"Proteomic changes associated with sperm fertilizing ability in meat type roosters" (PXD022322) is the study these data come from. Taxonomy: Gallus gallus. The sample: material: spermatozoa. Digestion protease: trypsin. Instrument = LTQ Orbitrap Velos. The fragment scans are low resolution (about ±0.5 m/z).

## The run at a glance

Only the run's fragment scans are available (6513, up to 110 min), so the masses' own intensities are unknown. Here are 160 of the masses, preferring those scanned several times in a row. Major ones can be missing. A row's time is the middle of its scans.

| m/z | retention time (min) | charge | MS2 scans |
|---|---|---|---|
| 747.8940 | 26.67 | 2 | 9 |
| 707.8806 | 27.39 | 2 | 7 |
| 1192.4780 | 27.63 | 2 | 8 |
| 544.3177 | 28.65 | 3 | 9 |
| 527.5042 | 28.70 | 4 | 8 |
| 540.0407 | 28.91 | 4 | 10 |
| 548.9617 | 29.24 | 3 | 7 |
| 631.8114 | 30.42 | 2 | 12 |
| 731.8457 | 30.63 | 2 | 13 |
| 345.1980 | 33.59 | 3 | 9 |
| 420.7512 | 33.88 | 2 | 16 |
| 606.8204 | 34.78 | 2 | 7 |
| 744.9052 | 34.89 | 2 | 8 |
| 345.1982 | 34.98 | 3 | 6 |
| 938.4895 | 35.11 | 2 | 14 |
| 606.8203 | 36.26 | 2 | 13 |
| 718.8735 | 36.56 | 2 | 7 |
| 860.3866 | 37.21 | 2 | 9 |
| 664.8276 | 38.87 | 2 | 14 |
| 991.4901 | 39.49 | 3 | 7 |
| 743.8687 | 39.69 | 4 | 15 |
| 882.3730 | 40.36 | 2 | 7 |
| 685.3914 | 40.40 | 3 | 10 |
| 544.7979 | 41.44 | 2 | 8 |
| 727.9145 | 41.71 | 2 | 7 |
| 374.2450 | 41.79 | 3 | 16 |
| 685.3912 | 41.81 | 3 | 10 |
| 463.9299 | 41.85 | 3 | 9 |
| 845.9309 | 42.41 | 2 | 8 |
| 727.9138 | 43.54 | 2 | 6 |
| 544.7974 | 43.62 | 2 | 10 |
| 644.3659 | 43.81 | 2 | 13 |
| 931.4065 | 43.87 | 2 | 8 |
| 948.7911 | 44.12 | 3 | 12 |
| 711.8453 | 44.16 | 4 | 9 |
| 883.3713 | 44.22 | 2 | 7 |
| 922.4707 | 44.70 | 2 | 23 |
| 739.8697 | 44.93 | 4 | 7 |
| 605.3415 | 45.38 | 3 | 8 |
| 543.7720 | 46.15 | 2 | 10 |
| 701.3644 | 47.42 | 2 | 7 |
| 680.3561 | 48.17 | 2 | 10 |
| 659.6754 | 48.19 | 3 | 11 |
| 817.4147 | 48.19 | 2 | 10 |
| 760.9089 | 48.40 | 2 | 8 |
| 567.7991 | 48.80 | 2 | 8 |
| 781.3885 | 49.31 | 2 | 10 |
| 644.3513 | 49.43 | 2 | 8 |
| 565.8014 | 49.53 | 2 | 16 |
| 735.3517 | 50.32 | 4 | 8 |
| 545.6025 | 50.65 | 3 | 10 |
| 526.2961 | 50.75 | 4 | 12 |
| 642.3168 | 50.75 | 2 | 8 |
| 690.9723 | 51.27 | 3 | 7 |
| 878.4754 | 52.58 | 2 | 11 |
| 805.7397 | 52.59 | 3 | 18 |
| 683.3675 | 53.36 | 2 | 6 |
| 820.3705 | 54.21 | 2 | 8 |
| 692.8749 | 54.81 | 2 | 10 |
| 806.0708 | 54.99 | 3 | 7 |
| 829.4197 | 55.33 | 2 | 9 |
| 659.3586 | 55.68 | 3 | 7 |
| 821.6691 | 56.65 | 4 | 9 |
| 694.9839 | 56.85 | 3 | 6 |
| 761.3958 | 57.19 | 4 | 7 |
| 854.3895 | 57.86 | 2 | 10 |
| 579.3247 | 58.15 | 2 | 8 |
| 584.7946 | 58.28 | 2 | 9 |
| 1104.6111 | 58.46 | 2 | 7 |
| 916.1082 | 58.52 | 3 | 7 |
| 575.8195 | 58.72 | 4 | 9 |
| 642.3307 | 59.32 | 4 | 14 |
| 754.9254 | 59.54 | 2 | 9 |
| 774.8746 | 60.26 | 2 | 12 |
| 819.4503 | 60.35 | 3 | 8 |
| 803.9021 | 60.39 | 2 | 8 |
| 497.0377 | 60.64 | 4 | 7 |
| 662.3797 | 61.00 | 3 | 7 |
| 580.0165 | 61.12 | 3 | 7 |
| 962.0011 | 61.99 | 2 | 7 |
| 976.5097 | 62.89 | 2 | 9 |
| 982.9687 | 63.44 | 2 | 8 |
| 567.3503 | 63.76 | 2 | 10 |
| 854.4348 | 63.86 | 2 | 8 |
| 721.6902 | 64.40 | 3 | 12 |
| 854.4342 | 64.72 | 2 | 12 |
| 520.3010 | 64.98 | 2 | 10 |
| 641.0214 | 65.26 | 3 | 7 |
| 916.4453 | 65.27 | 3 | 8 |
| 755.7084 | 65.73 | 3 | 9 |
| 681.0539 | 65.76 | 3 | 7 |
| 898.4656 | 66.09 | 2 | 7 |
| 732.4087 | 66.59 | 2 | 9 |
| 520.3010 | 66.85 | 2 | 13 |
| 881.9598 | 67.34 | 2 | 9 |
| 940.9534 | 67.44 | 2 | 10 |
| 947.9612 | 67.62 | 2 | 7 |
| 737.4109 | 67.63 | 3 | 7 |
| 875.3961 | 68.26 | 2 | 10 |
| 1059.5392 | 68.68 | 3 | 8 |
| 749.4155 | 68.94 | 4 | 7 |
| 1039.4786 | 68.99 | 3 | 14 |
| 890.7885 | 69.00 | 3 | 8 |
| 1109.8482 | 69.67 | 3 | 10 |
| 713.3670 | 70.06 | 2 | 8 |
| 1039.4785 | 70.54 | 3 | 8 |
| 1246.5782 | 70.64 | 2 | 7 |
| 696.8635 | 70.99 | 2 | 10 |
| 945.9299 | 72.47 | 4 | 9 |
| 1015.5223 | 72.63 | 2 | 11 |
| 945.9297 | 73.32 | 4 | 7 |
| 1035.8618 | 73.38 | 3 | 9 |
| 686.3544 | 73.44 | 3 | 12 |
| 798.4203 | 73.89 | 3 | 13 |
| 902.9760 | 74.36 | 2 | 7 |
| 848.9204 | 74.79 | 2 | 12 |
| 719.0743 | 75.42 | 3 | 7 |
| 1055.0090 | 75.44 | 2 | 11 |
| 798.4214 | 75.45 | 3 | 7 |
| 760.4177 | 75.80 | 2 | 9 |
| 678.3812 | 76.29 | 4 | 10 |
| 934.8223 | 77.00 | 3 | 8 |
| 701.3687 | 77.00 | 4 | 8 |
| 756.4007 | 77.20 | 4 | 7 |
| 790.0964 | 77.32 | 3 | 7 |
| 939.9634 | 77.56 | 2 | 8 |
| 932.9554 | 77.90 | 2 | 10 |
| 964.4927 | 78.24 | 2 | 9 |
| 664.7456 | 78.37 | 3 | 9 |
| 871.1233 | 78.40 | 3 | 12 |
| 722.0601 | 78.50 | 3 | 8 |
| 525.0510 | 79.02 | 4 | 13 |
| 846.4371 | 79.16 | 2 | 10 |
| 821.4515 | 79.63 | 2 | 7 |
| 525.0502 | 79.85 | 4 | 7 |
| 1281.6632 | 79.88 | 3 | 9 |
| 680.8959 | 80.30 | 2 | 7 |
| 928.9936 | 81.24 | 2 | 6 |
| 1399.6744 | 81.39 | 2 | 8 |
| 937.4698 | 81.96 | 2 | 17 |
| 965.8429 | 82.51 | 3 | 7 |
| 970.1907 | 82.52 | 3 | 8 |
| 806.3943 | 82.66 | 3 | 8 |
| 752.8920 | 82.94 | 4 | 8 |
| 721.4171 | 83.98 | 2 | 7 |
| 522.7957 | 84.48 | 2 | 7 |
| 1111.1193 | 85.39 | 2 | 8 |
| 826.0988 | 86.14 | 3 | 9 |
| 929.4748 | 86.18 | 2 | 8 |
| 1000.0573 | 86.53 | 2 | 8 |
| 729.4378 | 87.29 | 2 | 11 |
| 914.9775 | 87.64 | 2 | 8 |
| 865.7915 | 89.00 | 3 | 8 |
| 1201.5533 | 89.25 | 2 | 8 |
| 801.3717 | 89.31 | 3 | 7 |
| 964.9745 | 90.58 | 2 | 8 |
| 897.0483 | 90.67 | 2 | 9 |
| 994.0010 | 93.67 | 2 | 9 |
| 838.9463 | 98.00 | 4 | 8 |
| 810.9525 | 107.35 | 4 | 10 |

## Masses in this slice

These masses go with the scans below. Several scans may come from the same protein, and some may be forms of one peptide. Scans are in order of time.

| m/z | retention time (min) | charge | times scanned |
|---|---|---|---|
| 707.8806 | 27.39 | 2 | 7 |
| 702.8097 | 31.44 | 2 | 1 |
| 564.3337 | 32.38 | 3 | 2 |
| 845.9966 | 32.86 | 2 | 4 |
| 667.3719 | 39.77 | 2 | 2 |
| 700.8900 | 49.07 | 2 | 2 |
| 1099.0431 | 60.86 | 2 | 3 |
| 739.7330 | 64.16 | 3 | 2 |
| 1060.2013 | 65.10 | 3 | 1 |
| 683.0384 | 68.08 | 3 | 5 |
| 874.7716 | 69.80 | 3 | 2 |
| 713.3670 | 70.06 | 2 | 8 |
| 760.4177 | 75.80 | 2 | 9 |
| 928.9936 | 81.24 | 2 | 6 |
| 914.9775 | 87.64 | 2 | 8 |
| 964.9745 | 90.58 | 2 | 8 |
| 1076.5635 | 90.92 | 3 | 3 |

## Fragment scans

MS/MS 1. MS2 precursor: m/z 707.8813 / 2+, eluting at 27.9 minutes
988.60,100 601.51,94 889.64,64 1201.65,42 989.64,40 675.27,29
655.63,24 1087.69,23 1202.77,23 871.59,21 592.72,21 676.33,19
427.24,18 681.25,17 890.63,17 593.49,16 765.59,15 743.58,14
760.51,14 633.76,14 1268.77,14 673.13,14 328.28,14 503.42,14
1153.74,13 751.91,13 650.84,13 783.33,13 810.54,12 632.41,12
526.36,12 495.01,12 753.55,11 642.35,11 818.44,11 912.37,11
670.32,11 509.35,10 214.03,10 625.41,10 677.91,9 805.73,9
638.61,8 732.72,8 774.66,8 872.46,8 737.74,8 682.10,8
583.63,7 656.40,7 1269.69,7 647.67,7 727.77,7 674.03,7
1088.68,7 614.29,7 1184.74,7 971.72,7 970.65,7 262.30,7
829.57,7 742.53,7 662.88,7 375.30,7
Suggested sequence: NVNVVEQEKIDK (prob. 99%)
Annotation: 262.30: y2 | 328.28: b3 | 375.30: y3 | 427.24: b4 | 495.01: y8^2 | 503.42: y4 | 509.35: b5-17 | 526.36: b5 | 601.51: y10^2 | 632.41: y5 | 742.53: y6-18 | 760.51: y6 | 871.59: y7-18 | 889.64: y7 | 890.63: y7 iso1 | 970.65: y8-18 | 971.72: y8-17 | 988.60: y8 | 989.64: y8 iso1 | 1087.69: y9 | 1088.68: y9 iso1 | 1153.74: b10 | 1184.74: y10-17 | 1201.65: y10 | 1202.77: y10 iso1 | 1268.77: b11 | 1269.69: b11 iso1

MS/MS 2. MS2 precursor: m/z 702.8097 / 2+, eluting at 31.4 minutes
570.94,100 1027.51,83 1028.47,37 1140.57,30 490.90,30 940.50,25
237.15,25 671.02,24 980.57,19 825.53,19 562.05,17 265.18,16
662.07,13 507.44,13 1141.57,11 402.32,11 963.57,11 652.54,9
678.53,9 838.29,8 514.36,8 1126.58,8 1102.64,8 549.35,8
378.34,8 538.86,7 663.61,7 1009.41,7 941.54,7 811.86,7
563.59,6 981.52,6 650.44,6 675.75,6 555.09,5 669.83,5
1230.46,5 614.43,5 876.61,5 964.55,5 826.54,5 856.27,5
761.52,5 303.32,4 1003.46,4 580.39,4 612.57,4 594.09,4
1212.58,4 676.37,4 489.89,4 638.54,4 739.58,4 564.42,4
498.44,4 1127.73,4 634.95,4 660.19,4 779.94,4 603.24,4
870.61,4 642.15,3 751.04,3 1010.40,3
Suggested sequence: TYISDM(ox)EM(ox)VQR (prob. 99%)
Annotation: 237.15: a2 | 265.18: b2 | 303.32: y2 | 378.34: b3 | 402.32: y3 | 514.36: y8^2 | 549.35: y4 | 562.05: y9-18^2 | 570.94: y9^2 | 580.39: b5 | 652.54: y10^2 | 678.53: y5 | 825.53: y6 | 826.54: y6 iso1 | 838.29: b7-18 | 940.50: y7 | 941.54: y7 iso1 | 1003.46: b8 | 1009.41: y8-18 | 1027.51: y8 | 1028.47: y8 iso1 | 1102.64: b9 | 1140.57: y9 | 1141.57: y9 iso1 | 1212.58: b10-18 | 1230.46: b10

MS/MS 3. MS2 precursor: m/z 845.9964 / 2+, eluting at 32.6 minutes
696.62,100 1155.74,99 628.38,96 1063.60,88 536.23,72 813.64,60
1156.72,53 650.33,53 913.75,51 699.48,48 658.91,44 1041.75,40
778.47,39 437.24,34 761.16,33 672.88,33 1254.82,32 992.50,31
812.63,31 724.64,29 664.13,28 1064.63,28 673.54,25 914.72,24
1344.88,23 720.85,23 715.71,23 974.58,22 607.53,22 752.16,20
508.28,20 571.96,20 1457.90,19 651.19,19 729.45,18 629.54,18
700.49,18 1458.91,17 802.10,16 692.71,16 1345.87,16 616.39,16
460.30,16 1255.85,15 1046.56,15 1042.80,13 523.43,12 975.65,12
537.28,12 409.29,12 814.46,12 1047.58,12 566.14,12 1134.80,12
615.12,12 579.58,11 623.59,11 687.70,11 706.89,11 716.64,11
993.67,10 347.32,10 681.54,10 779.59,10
Suggested sequence: AVEHVNKTIAPALISK (prob. 99%)
Annotation: 347.32: y3 | 409.29: a4 | 437.24: b4 | 460.30: y4 | 508.28: a5 | 536.23: b5 | 537.28: b5 iso1 | 616.39: b12^2 | 628.38: y6 | 629.54: y6 iso1 | 650.33: b6 | 651.19: b6 iso1 | 672.88: b13^2 | 681.54: y7-18 | 696.62: y13^2 | 699.48: y7 | 700.49: y7 iso1 | 729.45: b14^2 | 761.16: y14^2 | 778.47: b7 | 779.59: b7 iso1 | 812.63: y8 | 913.75: y9 | 914.72: y9 iso1 | 974.58: b9-18 | 975.65: b9-18 iso1 | 992.50: b9 | 993.67: b9 iso1 | 1041.75: y10 | 1042.80: y10 iso1 | 1046.56: b10-17 | 1047.58: b10-17 iso1 | 1063.60: b10 | 1064.63: b10 iso1 | 1155.74: y11 | 1156.72: y11 iso1 | 1254.82: y12 | 1255.85: y12 iso1 | 1344.88: b13 | 1345.87: b13 iso1 | 1457.90: b14 | 1458.91: b14 iso1

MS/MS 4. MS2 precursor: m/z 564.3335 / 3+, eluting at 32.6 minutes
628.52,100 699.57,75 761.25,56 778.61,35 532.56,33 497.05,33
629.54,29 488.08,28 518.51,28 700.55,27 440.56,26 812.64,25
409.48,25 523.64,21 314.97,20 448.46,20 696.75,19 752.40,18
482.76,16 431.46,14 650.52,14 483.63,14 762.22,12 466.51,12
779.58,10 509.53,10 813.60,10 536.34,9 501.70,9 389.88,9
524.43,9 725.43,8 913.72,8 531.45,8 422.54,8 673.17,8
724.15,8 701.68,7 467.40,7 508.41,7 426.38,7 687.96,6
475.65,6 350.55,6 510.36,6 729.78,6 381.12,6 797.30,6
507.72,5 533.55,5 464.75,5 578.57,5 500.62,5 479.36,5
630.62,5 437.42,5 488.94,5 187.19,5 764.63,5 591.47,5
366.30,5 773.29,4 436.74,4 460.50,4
Same neutral mass as scan 3, in a different charge state and at about the same time. Shared peaks include scan 3's b13^2, y4, y6, y7, y8, y9, y13^2 and y14^2.
Suggested sequence: AVEHVNKTIAPALISK (prob. 99%)
Annotation: 314.97: y6^2 | 389.88: b7^2 | 431.46: b8-18^2 | 437.42: b4 | 440.56: b8^2 | 448.46: y9-18^2 | 460.50: y4 | 488.08: b9-18^2 | 497.05: b9^2 | 523.64: b10-18^2 | 531.45: y5 | 532.56: b10^2 | 536.34: b5 | 578.57: y11^2 | 628.52: y6 | 629.54: y6 iso1 | 650.52: b6 | 673.17: b13^2 | 696.75: y13^2 | 699.57: y7 | 700.55: y7 iso1 | 761.25: y14^2 | 773.29: b15^2 | 778.61: b7 | 779.58: b7 iso1 | 812.64: y8 | 813.60: y8 iso1 | 913.72: y9

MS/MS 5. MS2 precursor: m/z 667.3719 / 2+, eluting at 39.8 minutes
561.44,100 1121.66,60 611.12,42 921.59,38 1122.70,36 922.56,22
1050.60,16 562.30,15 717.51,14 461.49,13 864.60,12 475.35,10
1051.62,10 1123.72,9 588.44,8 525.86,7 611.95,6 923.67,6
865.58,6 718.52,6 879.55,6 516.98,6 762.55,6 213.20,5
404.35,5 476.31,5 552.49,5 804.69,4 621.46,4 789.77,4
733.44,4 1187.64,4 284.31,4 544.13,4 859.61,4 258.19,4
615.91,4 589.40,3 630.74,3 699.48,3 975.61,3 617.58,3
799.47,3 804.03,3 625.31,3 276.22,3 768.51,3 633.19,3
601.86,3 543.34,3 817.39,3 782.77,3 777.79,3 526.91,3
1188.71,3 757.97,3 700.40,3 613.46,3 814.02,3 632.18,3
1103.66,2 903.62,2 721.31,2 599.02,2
Suggested sequence: IVAEGFEIAKEK (prob. 99%)
Annotation: 213.20: b2 | 258.19: y2-18 | 276.22: y2 | 284.31: b3 | 404.35: y3 | 461.49: y8^2 | 475.35: y4 | 525.86: y9^2 | 561.44: y10^2 | 588.44: y5 | 611.12: y11^2 | 699.48: y6-18 | 717.51: y6 | 859.61: b8 | 864.60: y7 | 865.58: y7 iso1 | 903.62: y8-18 | 921.59: y8 | 922.56: y8 iso1 | 1050.60: y9 | 1051.62: y9 iso1 | 1103.66: y10-18 | 1121.66: y10 | 1122.70: y10 iso1 | 1187.64: b11 | 1188.71: b11 iso1

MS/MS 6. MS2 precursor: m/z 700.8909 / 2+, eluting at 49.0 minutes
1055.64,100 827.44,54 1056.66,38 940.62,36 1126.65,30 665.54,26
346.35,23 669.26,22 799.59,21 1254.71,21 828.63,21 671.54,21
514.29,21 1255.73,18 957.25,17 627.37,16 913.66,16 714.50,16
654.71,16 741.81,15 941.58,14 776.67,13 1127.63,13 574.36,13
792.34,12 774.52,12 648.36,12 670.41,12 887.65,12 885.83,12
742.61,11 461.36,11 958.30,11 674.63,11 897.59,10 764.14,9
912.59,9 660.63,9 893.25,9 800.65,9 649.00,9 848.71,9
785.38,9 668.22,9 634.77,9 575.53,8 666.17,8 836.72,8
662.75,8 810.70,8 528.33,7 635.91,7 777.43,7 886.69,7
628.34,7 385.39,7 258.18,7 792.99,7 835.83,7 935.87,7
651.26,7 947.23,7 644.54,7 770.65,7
Suggested sequence: LRDELSILDAQK (prob. 99%)
Annotation: 258.18: y2-17 | 346.35: y3 | 385.39: b3 | 461.36: y4 | 514.29: b4 | 528.33: b9^2 | 574.36: y5 | 627.37: b5 | 628.34: b5 iso1 | 644.54: y11^2 | 714.50: b6 | 774.52: y7 | 827.44: b7 | 828.63: b7 iso1 | 887.65: y8 | 912.59: a8 | 940.62: b8 | 941.58: b8 iso1 | 1055.64: b9 | 1056.66: b9 iso1 | 1126.65: b10 | 1127.63: b10 iso1 | 1254.71: b11 | 1255.73: b11 iso1

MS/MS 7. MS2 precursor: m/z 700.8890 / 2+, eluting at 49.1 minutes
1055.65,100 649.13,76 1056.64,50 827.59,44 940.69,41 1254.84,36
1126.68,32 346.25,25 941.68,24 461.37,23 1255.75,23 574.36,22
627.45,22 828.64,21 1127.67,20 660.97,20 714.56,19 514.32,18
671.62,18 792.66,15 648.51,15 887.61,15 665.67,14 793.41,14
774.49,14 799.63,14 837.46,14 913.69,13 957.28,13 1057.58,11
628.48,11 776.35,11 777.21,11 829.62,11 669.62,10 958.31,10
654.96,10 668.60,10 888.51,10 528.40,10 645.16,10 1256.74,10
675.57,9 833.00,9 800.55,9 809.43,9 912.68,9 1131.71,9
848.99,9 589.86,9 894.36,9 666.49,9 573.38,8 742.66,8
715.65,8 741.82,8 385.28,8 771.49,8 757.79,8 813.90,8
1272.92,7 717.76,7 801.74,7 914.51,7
Same precursor as scan 6 and at about the same time. Recurring here: scan 6's b9, b10, b11, y3, y4, y5, y7 and y8.
Suggested sequence: LRDELSILDAQK (prob. 99%)
Annotation: 346.25: y3 | 385.28: b3 | 461.37: y4 | 514.32: b4 | 574.36: y5 | 627.45: b5 | 628.48: b5 iso1 | 714.56: b6 | 715.65: b6 iso1 | 774.49: y7 | 827.59: b7 | 828.64: b7 iso1 | 887.61: y8 | 888.51: y8 iso1 | 912.68: a8 | 940.69: b8 | 941.68: b8 iso1 | 1055.65: b9 | 1056.64: b9 iso1 | 1126.68: b10 | 1127.67: b10 iso1 | 1131.71: y10 | 1254.84: b11 | 1255.75: b11 iso1

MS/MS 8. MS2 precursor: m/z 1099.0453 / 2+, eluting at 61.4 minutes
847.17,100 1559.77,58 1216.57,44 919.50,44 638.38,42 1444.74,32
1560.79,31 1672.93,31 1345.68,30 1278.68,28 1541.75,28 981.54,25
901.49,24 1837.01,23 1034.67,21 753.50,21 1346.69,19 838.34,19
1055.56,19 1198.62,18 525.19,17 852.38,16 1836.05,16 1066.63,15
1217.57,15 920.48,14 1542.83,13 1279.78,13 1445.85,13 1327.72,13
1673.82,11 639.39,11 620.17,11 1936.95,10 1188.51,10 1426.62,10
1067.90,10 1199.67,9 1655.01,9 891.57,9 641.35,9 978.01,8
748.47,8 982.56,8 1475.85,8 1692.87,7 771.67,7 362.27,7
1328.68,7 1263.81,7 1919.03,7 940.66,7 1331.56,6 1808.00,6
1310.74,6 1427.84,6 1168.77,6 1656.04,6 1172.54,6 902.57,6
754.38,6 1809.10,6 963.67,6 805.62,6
Suggested sequence: EIFDSRGNPTVEVDLYTNK (prob. 99%)
Annotation: 525.19: y4 | 638.38: y5 | 639.39: y5 iso1 | 748.47: b6 | 753.50: y6 | 754.38: y6 iso1 | 847.17: y15^2 | 852.38: y7 | 891.57: a8 | 901.49: b8-18 | 919.50: b8 | 920.48: b8 iso1 | 978.01: y17^2 | 981.54: y8 | 982.56: y8 iso1 | 1034.67: y18^2 | 1198.62: b11-18 | 1199.67: b11-18 iso1 | 1216.57: b11 | 1217.57: b11 iso1 | 1278.68: y11 | 1279.78: y11 iso1 | 1327.72: b12-18 | 1345.68: b12 | 1346.69: b12 iso1 | 1444.74: b13 | 1445.85: b13 iso1 | 1541.75: b14-18 | 1542.83: b14-18 iso1 | 1559.77: b14 | 1560.79: b14 iso1 | 1672.93: b15 | 1673.82: b15 iso1 | 1692.87: y15 | 1836.05: b16 | 1919.03: b17-18 | 1936.95: b17

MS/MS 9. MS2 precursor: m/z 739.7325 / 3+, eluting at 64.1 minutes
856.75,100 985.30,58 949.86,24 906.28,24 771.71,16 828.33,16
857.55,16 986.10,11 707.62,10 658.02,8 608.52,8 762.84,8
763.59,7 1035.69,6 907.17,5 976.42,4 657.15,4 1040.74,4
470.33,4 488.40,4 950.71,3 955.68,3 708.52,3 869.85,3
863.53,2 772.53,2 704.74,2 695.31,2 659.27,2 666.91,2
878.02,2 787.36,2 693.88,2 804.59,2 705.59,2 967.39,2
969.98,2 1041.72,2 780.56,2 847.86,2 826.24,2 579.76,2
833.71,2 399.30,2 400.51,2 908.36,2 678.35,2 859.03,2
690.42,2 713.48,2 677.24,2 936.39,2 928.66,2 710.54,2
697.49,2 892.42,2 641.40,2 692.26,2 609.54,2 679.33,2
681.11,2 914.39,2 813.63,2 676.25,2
Suggested sequence: FTASVGIQVVGDDLTVTNPKR (prob. 99%)
Annotation: 488.40: b5-18 | 608.52: y11^2 | 658.02: y12^2 | 707.62: y13^2 | 771.71: y14^2 | 787.36: b8-17 | 828.33: y15^2 | 856.75: y16^2 | 906.28: y17^2 | 949.86: y18^2 | 985.30: y19^2 | 1035.69: y20^2

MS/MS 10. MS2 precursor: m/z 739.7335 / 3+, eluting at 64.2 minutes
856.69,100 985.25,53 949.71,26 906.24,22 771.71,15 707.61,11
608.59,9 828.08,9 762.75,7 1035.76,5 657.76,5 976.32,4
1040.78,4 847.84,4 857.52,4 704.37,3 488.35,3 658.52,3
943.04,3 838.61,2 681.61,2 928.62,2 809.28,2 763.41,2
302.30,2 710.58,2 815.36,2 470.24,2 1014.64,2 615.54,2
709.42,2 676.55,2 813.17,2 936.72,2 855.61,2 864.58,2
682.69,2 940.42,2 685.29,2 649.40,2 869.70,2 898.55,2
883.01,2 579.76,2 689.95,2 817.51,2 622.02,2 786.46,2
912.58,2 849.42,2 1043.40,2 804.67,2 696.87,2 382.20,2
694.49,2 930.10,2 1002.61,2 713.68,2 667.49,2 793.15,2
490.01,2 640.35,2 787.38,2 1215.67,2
The same precursor as scan 9 and at about the same time. Recurring here: that scan's y13^2, y14^2, y15^2, y16^2, y17^2, y18^2, y19^2 and y20^2.
Suggested sequence: FTASVGIQVVGDDLTVTNPKR (prob. 99%)
Annotation: 488.35: b5-18 | 608.59: y11^2 | 615.54: y5 | 657.76: y12^2 | 707.61: y13^2 | 771.71: y14^2 | 815.36: y7 | 828.08: y15^2 | 856.69: y16^2 | 906.24: y17^2 | 928.62: y8 | 949.71: y18^2 | 985.25: y19^2 | 1035.76: y20^2

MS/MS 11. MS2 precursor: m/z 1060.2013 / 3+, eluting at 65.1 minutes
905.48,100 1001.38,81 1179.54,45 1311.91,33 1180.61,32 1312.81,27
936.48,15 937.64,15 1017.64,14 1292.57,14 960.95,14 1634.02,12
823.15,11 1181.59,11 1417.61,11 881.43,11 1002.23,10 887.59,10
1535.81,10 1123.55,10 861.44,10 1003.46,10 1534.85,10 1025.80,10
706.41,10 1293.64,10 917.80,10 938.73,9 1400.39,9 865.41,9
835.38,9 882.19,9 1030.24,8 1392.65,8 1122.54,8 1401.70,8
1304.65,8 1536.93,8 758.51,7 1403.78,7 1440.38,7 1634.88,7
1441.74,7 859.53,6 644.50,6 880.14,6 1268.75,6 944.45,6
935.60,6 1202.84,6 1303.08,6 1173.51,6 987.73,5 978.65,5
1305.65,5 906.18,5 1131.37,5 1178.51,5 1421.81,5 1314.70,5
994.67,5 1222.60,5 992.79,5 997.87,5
Suggested sequence: AVEEKSC(cam)NC(cam)LLLKVNQIGSVTESLQAC(cam)K (prob. 99%)
Annotation: 644.50: b6 | 706.41: y6 | 823.15: b14^2 | 835.38: y7 | 880.14: b15^2 | 881.43: y16^2 | 917.80: y24^3 | 936.48: y8 | 994.67: y18^2 | 1122.54: y10 | 1131.37: y20^2 | 1173.51: b10-18 | 1179.54: y11 | 1180.61: y11 iso1 | 1292.57: y12 | 1293.64: y12 iso1 | 1304.65: b11 | 1305.65: b11 iso1 | 1311.91: y23^2 | 1401.70: b25^2 | 1403.78: y13-17 | 1417.61: b12 | 1440.38: y25^2 | 1534.85: y14 | 1535.81: y14 iso1 | 1634.02: y15 | 1634.88: y15 iso1

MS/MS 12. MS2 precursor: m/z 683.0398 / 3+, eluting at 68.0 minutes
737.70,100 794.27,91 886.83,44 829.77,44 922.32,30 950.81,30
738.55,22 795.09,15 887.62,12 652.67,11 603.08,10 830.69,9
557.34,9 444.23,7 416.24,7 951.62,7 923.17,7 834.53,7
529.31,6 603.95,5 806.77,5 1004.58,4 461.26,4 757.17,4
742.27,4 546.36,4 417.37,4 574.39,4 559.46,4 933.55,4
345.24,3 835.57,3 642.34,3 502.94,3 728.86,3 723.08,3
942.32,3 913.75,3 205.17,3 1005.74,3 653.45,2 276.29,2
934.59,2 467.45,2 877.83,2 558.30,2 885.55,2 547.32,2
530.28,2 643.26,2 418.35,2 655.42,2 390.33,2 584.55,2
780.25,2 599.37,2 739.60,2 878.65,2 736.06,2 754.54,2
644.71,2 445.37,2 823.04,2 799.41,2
Suggested sequence: FGANAILGVSLAVC(cam)KAGAAEK (prob. 99%)
Annotation: 205.17: b2 | 444.23: b5-17 | 445.37: b5-17 iso1 | 461.26: b5 | 502.94: y10^2 | 529.31: y6-17 | 530.28: y6-17 iso1 | 546.36: y6 | 557.34: b6-17 | 558.30: b6-17 iso1 | 559.46: y11^2 | 574.39: b6 | 603.08: y12^2 | 652.67: y13^2 | 737.70: y15^2 | 794.27: y16^2 | 829.77: y17^2 | 834.53: y8 | 835.57: y8 iso1 | 886.83: y18^2 or b19^2 | 922.32: y19^2 | 933.55: y9 | 934.59: y9 iso1 | 950.81: y20^2 | 1004.58: y10 | 1005.74: y10 iso1

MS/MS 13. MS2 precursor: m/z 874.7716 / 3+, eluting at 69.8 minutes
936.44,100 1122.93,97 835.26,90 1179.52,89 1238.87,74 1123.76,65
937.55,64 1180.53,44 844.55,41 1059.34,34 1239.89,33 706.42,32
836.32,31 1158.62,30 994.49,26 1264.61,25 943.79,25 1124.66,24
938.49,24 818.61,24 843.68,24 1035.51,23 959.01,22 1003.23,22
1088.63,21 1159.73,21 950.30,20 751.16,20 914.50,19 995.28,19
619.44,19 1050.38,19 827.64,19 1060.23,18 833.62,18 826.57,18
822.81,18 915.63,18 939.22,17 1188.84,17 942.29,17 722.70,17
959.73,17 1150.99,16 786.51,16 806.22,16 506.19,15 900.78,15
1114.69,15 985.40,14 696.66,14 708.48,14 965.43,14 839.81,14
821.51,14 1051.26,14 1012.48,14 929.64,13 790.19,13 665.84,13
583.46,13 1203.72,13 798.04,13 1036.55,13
Against scan 11, this peptide measures about 556.29 Da lighter. Recurring here: scan 11's y6, y7, y8 and y11.
Suggested sequence: SC(cam)NC(cam)LLLKVNQIGSVTESLQAC(cam)K (prob. 99%)
Annotation: 506.19: y4 | 619.44: y5 | 665.84: b11^2 | 706.42: y6 | 722.70: b12^2 | 751.16: b13^2 | 835.26: y7 | 836.32: y7 iso1 | 936.44: y8 | 937.55: y8 iso1 | 959.01: b17^2 | 1035.51: y9 | 1036.55: y9 iso1 | 1059.34: b19^2 | 1088.63: b9 | 1122.93: b20^2 | 1158.62: b21^2 | 1179.52: y11 | 1180.53: y11 iso1 | 1238.87: b22^2

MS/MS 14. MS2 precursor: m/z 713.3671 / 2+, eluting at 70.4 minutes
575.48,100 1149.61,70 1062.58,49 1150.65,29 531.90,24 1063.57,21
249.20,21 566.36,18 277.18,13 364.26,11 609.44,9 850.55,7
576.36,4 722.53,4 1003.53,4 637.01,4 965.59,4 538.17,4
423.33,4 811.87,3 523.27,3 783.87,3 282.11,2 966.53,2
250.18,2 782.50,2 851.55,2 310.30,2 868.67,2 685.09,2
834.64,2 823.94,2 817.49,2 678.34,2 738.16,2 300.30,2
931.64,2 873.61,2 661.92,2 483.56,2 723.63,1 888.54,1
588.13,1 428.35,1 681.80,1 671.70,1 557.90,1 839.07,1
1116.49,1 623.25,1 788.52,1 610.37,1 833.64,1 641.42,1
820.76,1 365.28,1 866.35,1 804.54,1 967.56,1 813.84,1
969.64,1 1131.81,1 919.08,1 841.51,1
Suggested sequence: YISPDQLADLYK (prob. 99%)
Annotation: 249.20: a2 | 277.18: b2 | 310.30: y2 | 364.26: b3 | 365.28: b3 iso1 | 423.33: y3 | 531.90: y9^2 | 566.36: y10-18^2 | 575.48: y10^2 | 576.36: b5 | 609.44: y5 | 610.37: y5 iso1 | 722.53: y6 | 723.63: y6 iso1 | 850.55: y7 | 851.55: y7 iso1 | 965.59: y8 | 966.53: y8 iso1 | 1003.53: b9 | 1062.58: y9 | 1063.57: y9 iso1 | 1149.61: y10 | 1150.65: y10 iso1

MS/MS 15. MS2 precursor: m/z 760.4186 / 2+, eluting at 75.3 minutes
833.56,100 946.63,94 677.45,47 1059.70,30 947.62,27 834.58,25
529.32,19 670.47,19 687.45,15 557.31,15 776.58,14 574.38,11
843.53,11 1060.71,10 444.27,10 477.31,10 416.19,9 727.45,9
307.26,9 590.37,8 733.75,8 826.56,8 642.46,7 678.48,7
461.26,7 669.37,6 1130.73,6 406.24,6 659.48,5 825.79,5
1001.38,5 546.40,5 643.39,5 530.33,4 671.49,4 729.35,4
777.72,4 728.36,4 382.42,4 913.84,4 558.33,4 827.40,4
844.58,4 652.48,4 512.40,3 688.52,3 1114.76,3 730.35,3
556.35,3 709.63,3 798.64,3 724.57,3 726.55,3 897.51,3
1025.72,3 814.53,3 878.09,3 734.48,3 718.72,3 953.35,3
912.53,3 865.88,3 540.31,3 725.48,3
Relative to scan 12, this peptide measures about 527.27 Da lighter. Shared peaks include scan 12's b5 and b6. Moved by the same mass: that scan's y8 to 307.26 (y2 here), y9 to 406.24 (y3 here), y10 to 477.31 (y4 here).
Suggested sequence: FGANAILGVSLAVC(cam)K (prob. 99%)
Annotation: 307.26: y2 | 406.24: y3 | 444.27: b5-17 | 461.26: b5 | 477.31: y4 | 546.40: a6 | 556.35: b6-18 | 557.31: b6-17 | 558.33: b6-17 iso1 | 574.38: b6 | 590.37: y5 | 669.37: b7-18 | 670.47: b7-17 | 671.49: b7-17 iso1 | 677.45: y6 | 678.48: y6 iso1 | 687.45: b7 | 688.52: b7 iso1 | 726.55: b8-18 | 727.45: b8-17 | 728.36: b8-17 iso1 | 776.58: y7 | 777.72: y7 iso1 | 826.56: b9-17 | 827.40: b9-17 iso1 | 833.56: y8 | 834.58: y8 iso1 | 843.53: b9 | 844.58: b9 iso1 | 912.53: b10-18 | 946.63: y9 | 947.62: y9 iso1 | 1025.72: b11-18 | 1059.70: y10 | 1060.71: y10 iso1 | 1114.76: b12 | 1130.73: y11

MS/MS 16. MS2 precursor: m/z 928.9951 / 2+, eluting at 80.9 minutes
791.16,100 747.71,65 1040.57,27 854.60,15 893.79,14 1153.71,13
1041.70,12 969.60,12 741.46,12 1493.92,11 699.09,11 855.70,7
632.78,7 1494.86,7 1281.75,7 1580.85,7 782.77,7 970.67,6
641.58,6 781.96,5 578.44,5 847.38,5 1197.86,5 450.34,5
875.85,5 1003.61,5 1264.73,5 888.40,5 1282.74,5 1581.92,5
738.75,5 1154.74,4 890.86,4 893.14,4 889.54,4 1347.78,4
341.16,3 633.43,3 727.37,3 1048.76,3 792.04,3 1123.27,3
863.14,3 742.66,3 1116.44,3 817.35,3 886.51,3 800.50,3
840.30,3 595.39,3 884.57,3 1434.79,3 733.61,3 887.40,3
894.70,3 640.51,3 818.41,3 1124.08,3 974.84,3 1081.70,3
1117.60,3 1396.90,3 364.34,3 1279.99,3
Against scan 14, this peptide measures about 431.26 Da heavier. The peaks in common include scan 14's b3 and b9. Moved by the same mass: scan 14's y2 to 741.46 (y6 here), y3 to 854.60 (y7 here), y5 to 1040.57 (y9 here), y6 to 1153.71 (y10 here), y7 to 1281.75 (y11 here).
Suggested sequence: YISPDQLADLYKGFVK (prob. 99%)
Annotation: 364.34: b3 | 450.34: y4 | 578.44: y5 | 641.58: y11^2 | 699.09: y12^2 | 741.46: y6 | 742.66: y6 iso1 | 747.71: y13^2 | 791.16: y14^2 | 800.50: b7-17 | 817.35: b7 | 854.60: y7 | 855.70: y7 iso1 | 888.40: b8 | 969.60: y8 | 970.67: y8 iso1 | 1003.61: b9 | 1040.57: y9 | 1041.70: y9 iso1 | 1153.71: y10 | 1154.74: y10 iso1 | 1264.73: y11-17 | 1281.75: y11 | 1282.74: y11 iso1 | 1396.90: y12 | 1493.92: y13 | 1494.86: y13 iso1 | 1580.85: y14 | 1581.92: y14 iso1

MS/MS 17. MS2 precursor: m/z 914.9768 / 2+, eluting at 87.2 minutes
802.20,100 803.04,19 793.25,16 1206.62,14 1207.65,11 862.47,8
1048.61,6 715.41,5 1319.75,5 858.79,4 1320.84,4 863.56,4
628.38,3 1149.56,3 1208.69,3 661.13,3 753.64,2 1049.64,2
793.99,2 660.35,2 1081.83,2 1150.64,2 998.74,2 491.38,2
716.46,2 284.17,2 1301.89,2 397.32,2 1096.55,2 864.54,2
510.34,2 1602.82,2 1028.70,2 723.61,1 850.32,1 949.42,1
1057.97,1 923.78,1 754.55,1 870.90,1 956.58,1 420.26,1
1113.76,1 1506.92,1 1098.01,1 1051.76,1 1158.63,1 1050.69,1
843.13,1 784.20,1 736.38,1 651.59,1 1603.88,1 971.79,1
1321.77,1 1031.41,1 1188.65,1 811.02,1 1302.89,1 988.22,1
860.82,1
Suggested sequence: LLPWLGTWFSHATSGR (prob. 99%)
Annotation: 420.26: y4 | 628.38: y6 | 660.35: y12^2 | 715.41: y7 | 716.46: y7 iso1 | 793.25: y14-18^2 | 802.20: y14^2 | 858.79: y15^2 | 862.47: y8 | 863.56: y8 iso1 | 1048.61: y9 | 1049.64: y9 iso1 | 1149.56: y10 | 1150.64: y10 iso1 | 1206.62: y11 | 1207.65: y11 iso1 | 1319.75: y12

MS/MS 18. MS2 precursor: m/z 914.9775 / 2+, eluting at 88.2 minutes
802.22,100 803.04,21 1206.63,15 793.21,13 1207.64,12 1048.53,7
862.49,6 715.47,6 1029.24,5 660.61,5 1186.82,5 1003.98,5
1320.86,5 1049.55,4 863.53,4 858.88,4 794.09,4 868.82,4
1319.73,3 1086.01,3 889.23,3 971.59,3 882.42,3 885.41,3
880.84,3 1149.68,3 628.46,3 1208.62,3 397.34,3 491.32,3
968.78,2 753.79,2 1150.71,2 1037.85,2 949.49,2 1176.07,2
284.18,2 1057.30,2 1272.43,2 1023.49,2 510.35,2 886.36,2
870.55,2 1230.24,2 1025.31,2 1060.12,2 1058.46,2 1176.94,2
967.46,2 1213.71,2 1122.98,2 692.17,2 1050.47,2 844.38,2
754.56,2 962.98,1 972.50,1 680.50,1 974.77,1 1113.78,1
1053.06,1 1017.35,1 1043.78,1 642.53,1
Same precursor as scan 17. The peaks in common include scan 17's y7, y8, y9, y10, y11, y12, y12^2 and y14^2.
Suggested sequence: LLPWLGTWFSHATSGR (prob. 99%)
Annotation: 491.32: y5 | 628.46: y6 | 660.61: y12^2 | 715.47: y7 | 793.21: y14-18^2 | 802.22: y14^2 | 862.49: y8 | 863.53: y8 iso1 | 949.49: b8-18 | 1048.53: y9 | 1049.55: y9 iso1 | 1149.68: y10 | 1150.71: y10 iso1 | 1206.63: y11 | 1207.64: y11 iso1 | 1319.73: y12 | 1320.86: b11-18

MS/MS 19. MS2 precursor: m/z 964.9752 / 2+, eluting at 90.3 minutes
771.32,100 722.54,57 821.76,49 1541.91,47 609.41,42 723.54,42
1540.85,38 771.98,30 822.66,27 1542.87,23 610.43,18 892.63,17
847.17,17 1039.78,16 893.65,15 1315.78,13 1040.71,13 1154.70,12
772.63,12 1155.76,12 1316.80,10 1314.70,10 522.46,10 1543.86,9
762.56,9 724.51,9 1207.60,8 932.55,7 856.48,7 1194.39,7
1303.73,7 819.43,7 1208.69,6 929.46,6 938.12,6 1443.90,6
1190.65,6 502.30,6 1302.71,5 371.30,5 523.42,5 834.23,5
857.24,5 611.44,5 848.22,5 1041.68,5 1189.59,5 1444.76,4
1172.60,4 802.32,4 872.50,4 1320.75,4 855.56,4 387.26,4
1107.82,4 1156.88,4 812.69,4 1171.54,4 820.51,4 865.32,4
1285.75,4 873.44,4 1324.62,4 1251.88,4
Suggested sequence: ISSTPEC(cam)DFAVISSFIR (prob. 99%)
Annotation: 371.30: b4-18 | 522.46: y4 | 609.41: y5 | 610.43: y5 iso1 | 722.54: y6 | 771.32: y13^2 | 821.76: y14^2 or y7 | 872.50: b8-18 | 892.63: y8 | 1039.78: y9 | 1040.71: y9 iso1 | 1154.70: y10 | 1189.59: b11-18 | 1207.60: b11 | 1208.69: b11 iso1 | 1302.71: b12-18 | 1303.73: b12-17 | 1314.70: y11 | 1320.75: b12 | 1443.90: y12 | 1444.76: y12 iso1 | 1540.85: y13

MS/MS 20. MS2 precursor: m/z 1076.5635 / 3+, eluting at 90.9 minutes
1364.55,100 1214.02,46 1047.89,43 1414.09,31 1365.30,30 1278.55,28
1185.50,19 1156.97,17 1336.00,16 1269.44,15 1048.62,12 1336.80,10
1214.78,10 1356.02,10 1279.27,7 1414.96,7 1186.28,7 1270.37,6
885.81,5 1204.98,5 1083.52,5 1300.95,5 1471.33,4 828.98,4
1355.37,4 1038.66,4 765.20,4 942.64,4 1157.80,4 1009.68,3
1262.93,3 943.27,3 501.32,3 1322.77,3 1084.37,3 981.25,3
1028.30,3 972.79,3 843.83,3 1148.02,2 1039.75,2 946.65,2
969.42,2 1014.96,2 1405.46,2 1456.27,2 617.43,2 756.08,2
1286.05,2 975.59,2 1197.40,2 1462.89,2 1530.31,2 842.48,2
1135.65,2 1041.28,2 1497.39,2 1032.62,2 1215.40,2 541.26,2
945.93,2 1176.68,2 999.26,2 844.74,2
Suggested sequence: DATNVGDEGGFAPNILENKEALELLKTAIGK (prob. 99%)
Annotation: 501.32: b5 | 617.43: y6 | 828.98: y15^2 | 885.81: y16^2 | 972.79: y9 | 1047.89: y19^2 | 1156.97: y21^2 or y11 | 1185.50: y22^2 | 1214.02: y23^2 | 1269.44: y24-18^2 | 1278.55: y24^2 | 1336.00: y25^2 | 1364.55: y26^2 | 1414.09: y27^2 or y13 | 1456.27: b28^2

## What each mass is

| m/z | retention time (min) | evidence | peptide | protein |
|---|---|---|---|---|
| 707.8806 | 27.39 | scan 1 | NVNVVEQEKIDK | ENO1 |
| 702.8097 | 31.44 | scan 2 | TYISDM(ox)EM(ox)VQR | SPATA18 |
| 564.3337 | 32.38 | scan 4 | AVEHVNKTIAPALISK | ENO1 |
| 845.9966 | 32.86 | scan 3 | AVEHVNKTIAPALISK | ENO1 |
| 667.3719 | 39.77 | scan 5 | IVAEGFEIAKEK | CCT6 |
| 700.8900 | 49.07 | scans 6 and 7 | LRDELSILDAQK | SPATA18 |
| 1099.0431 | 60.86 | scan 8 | EIFDSRGNPTVEVDLYTNK | ENO1 |
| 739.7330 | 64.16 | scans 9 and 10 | FTASVGIQVVGDDLTVTNPKR | ENO1 |
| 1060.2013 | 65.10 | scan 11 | AVEEKSC(cam)NC(cam)LLLKVNQIGSVTESLQAC(cam)K | ENO1 |
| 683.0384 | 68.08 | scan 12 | FGANAILGVSLAVC(cam)KAGAAEK | ENO1 (or a close relative) |
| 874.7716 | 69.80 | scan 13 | SC(cam)NC(cam)LLLKVNQIGSVTESLQAC(cam)K | ENO1 |
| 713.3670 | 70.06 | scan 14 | YISPDQLADLYK | a variant or close relative of ENO1 |
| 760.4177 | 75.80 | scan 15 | FGANAILGVSLAVC(cam)K | ENO1 (or a close relative) |
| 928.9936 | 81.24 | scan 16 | YISPDQLADLYKGFVK | a variant or close relative of ENO1 |
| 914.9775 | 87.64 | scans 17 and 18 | LLPWLGTWFSHATSGR | SPATA18 |
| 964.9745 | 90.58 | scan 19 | ISSTPEC(cam)DFAVISSFIR | SPATA18 |
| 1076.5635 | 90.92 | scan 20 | DATNVGDEGGFAPNILENKEALELLKTAIGK | ENO1 |

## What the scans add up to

- Scans 1, 3, 4, 8, 9, 10, 11, 12, 13, 14, 15, 16 and 20: 11 peptides of Alpha-enolase (ENO1, P51913) or of its close relatives.
- Scans 2, 6, 7, 17, 18 and 19: 4 peptides of Mitochondria-eating protein (SPATA18, E1BW58). These scans cover residues 78-93, 203-214, 282-292 and 364-380 of its 479 residues.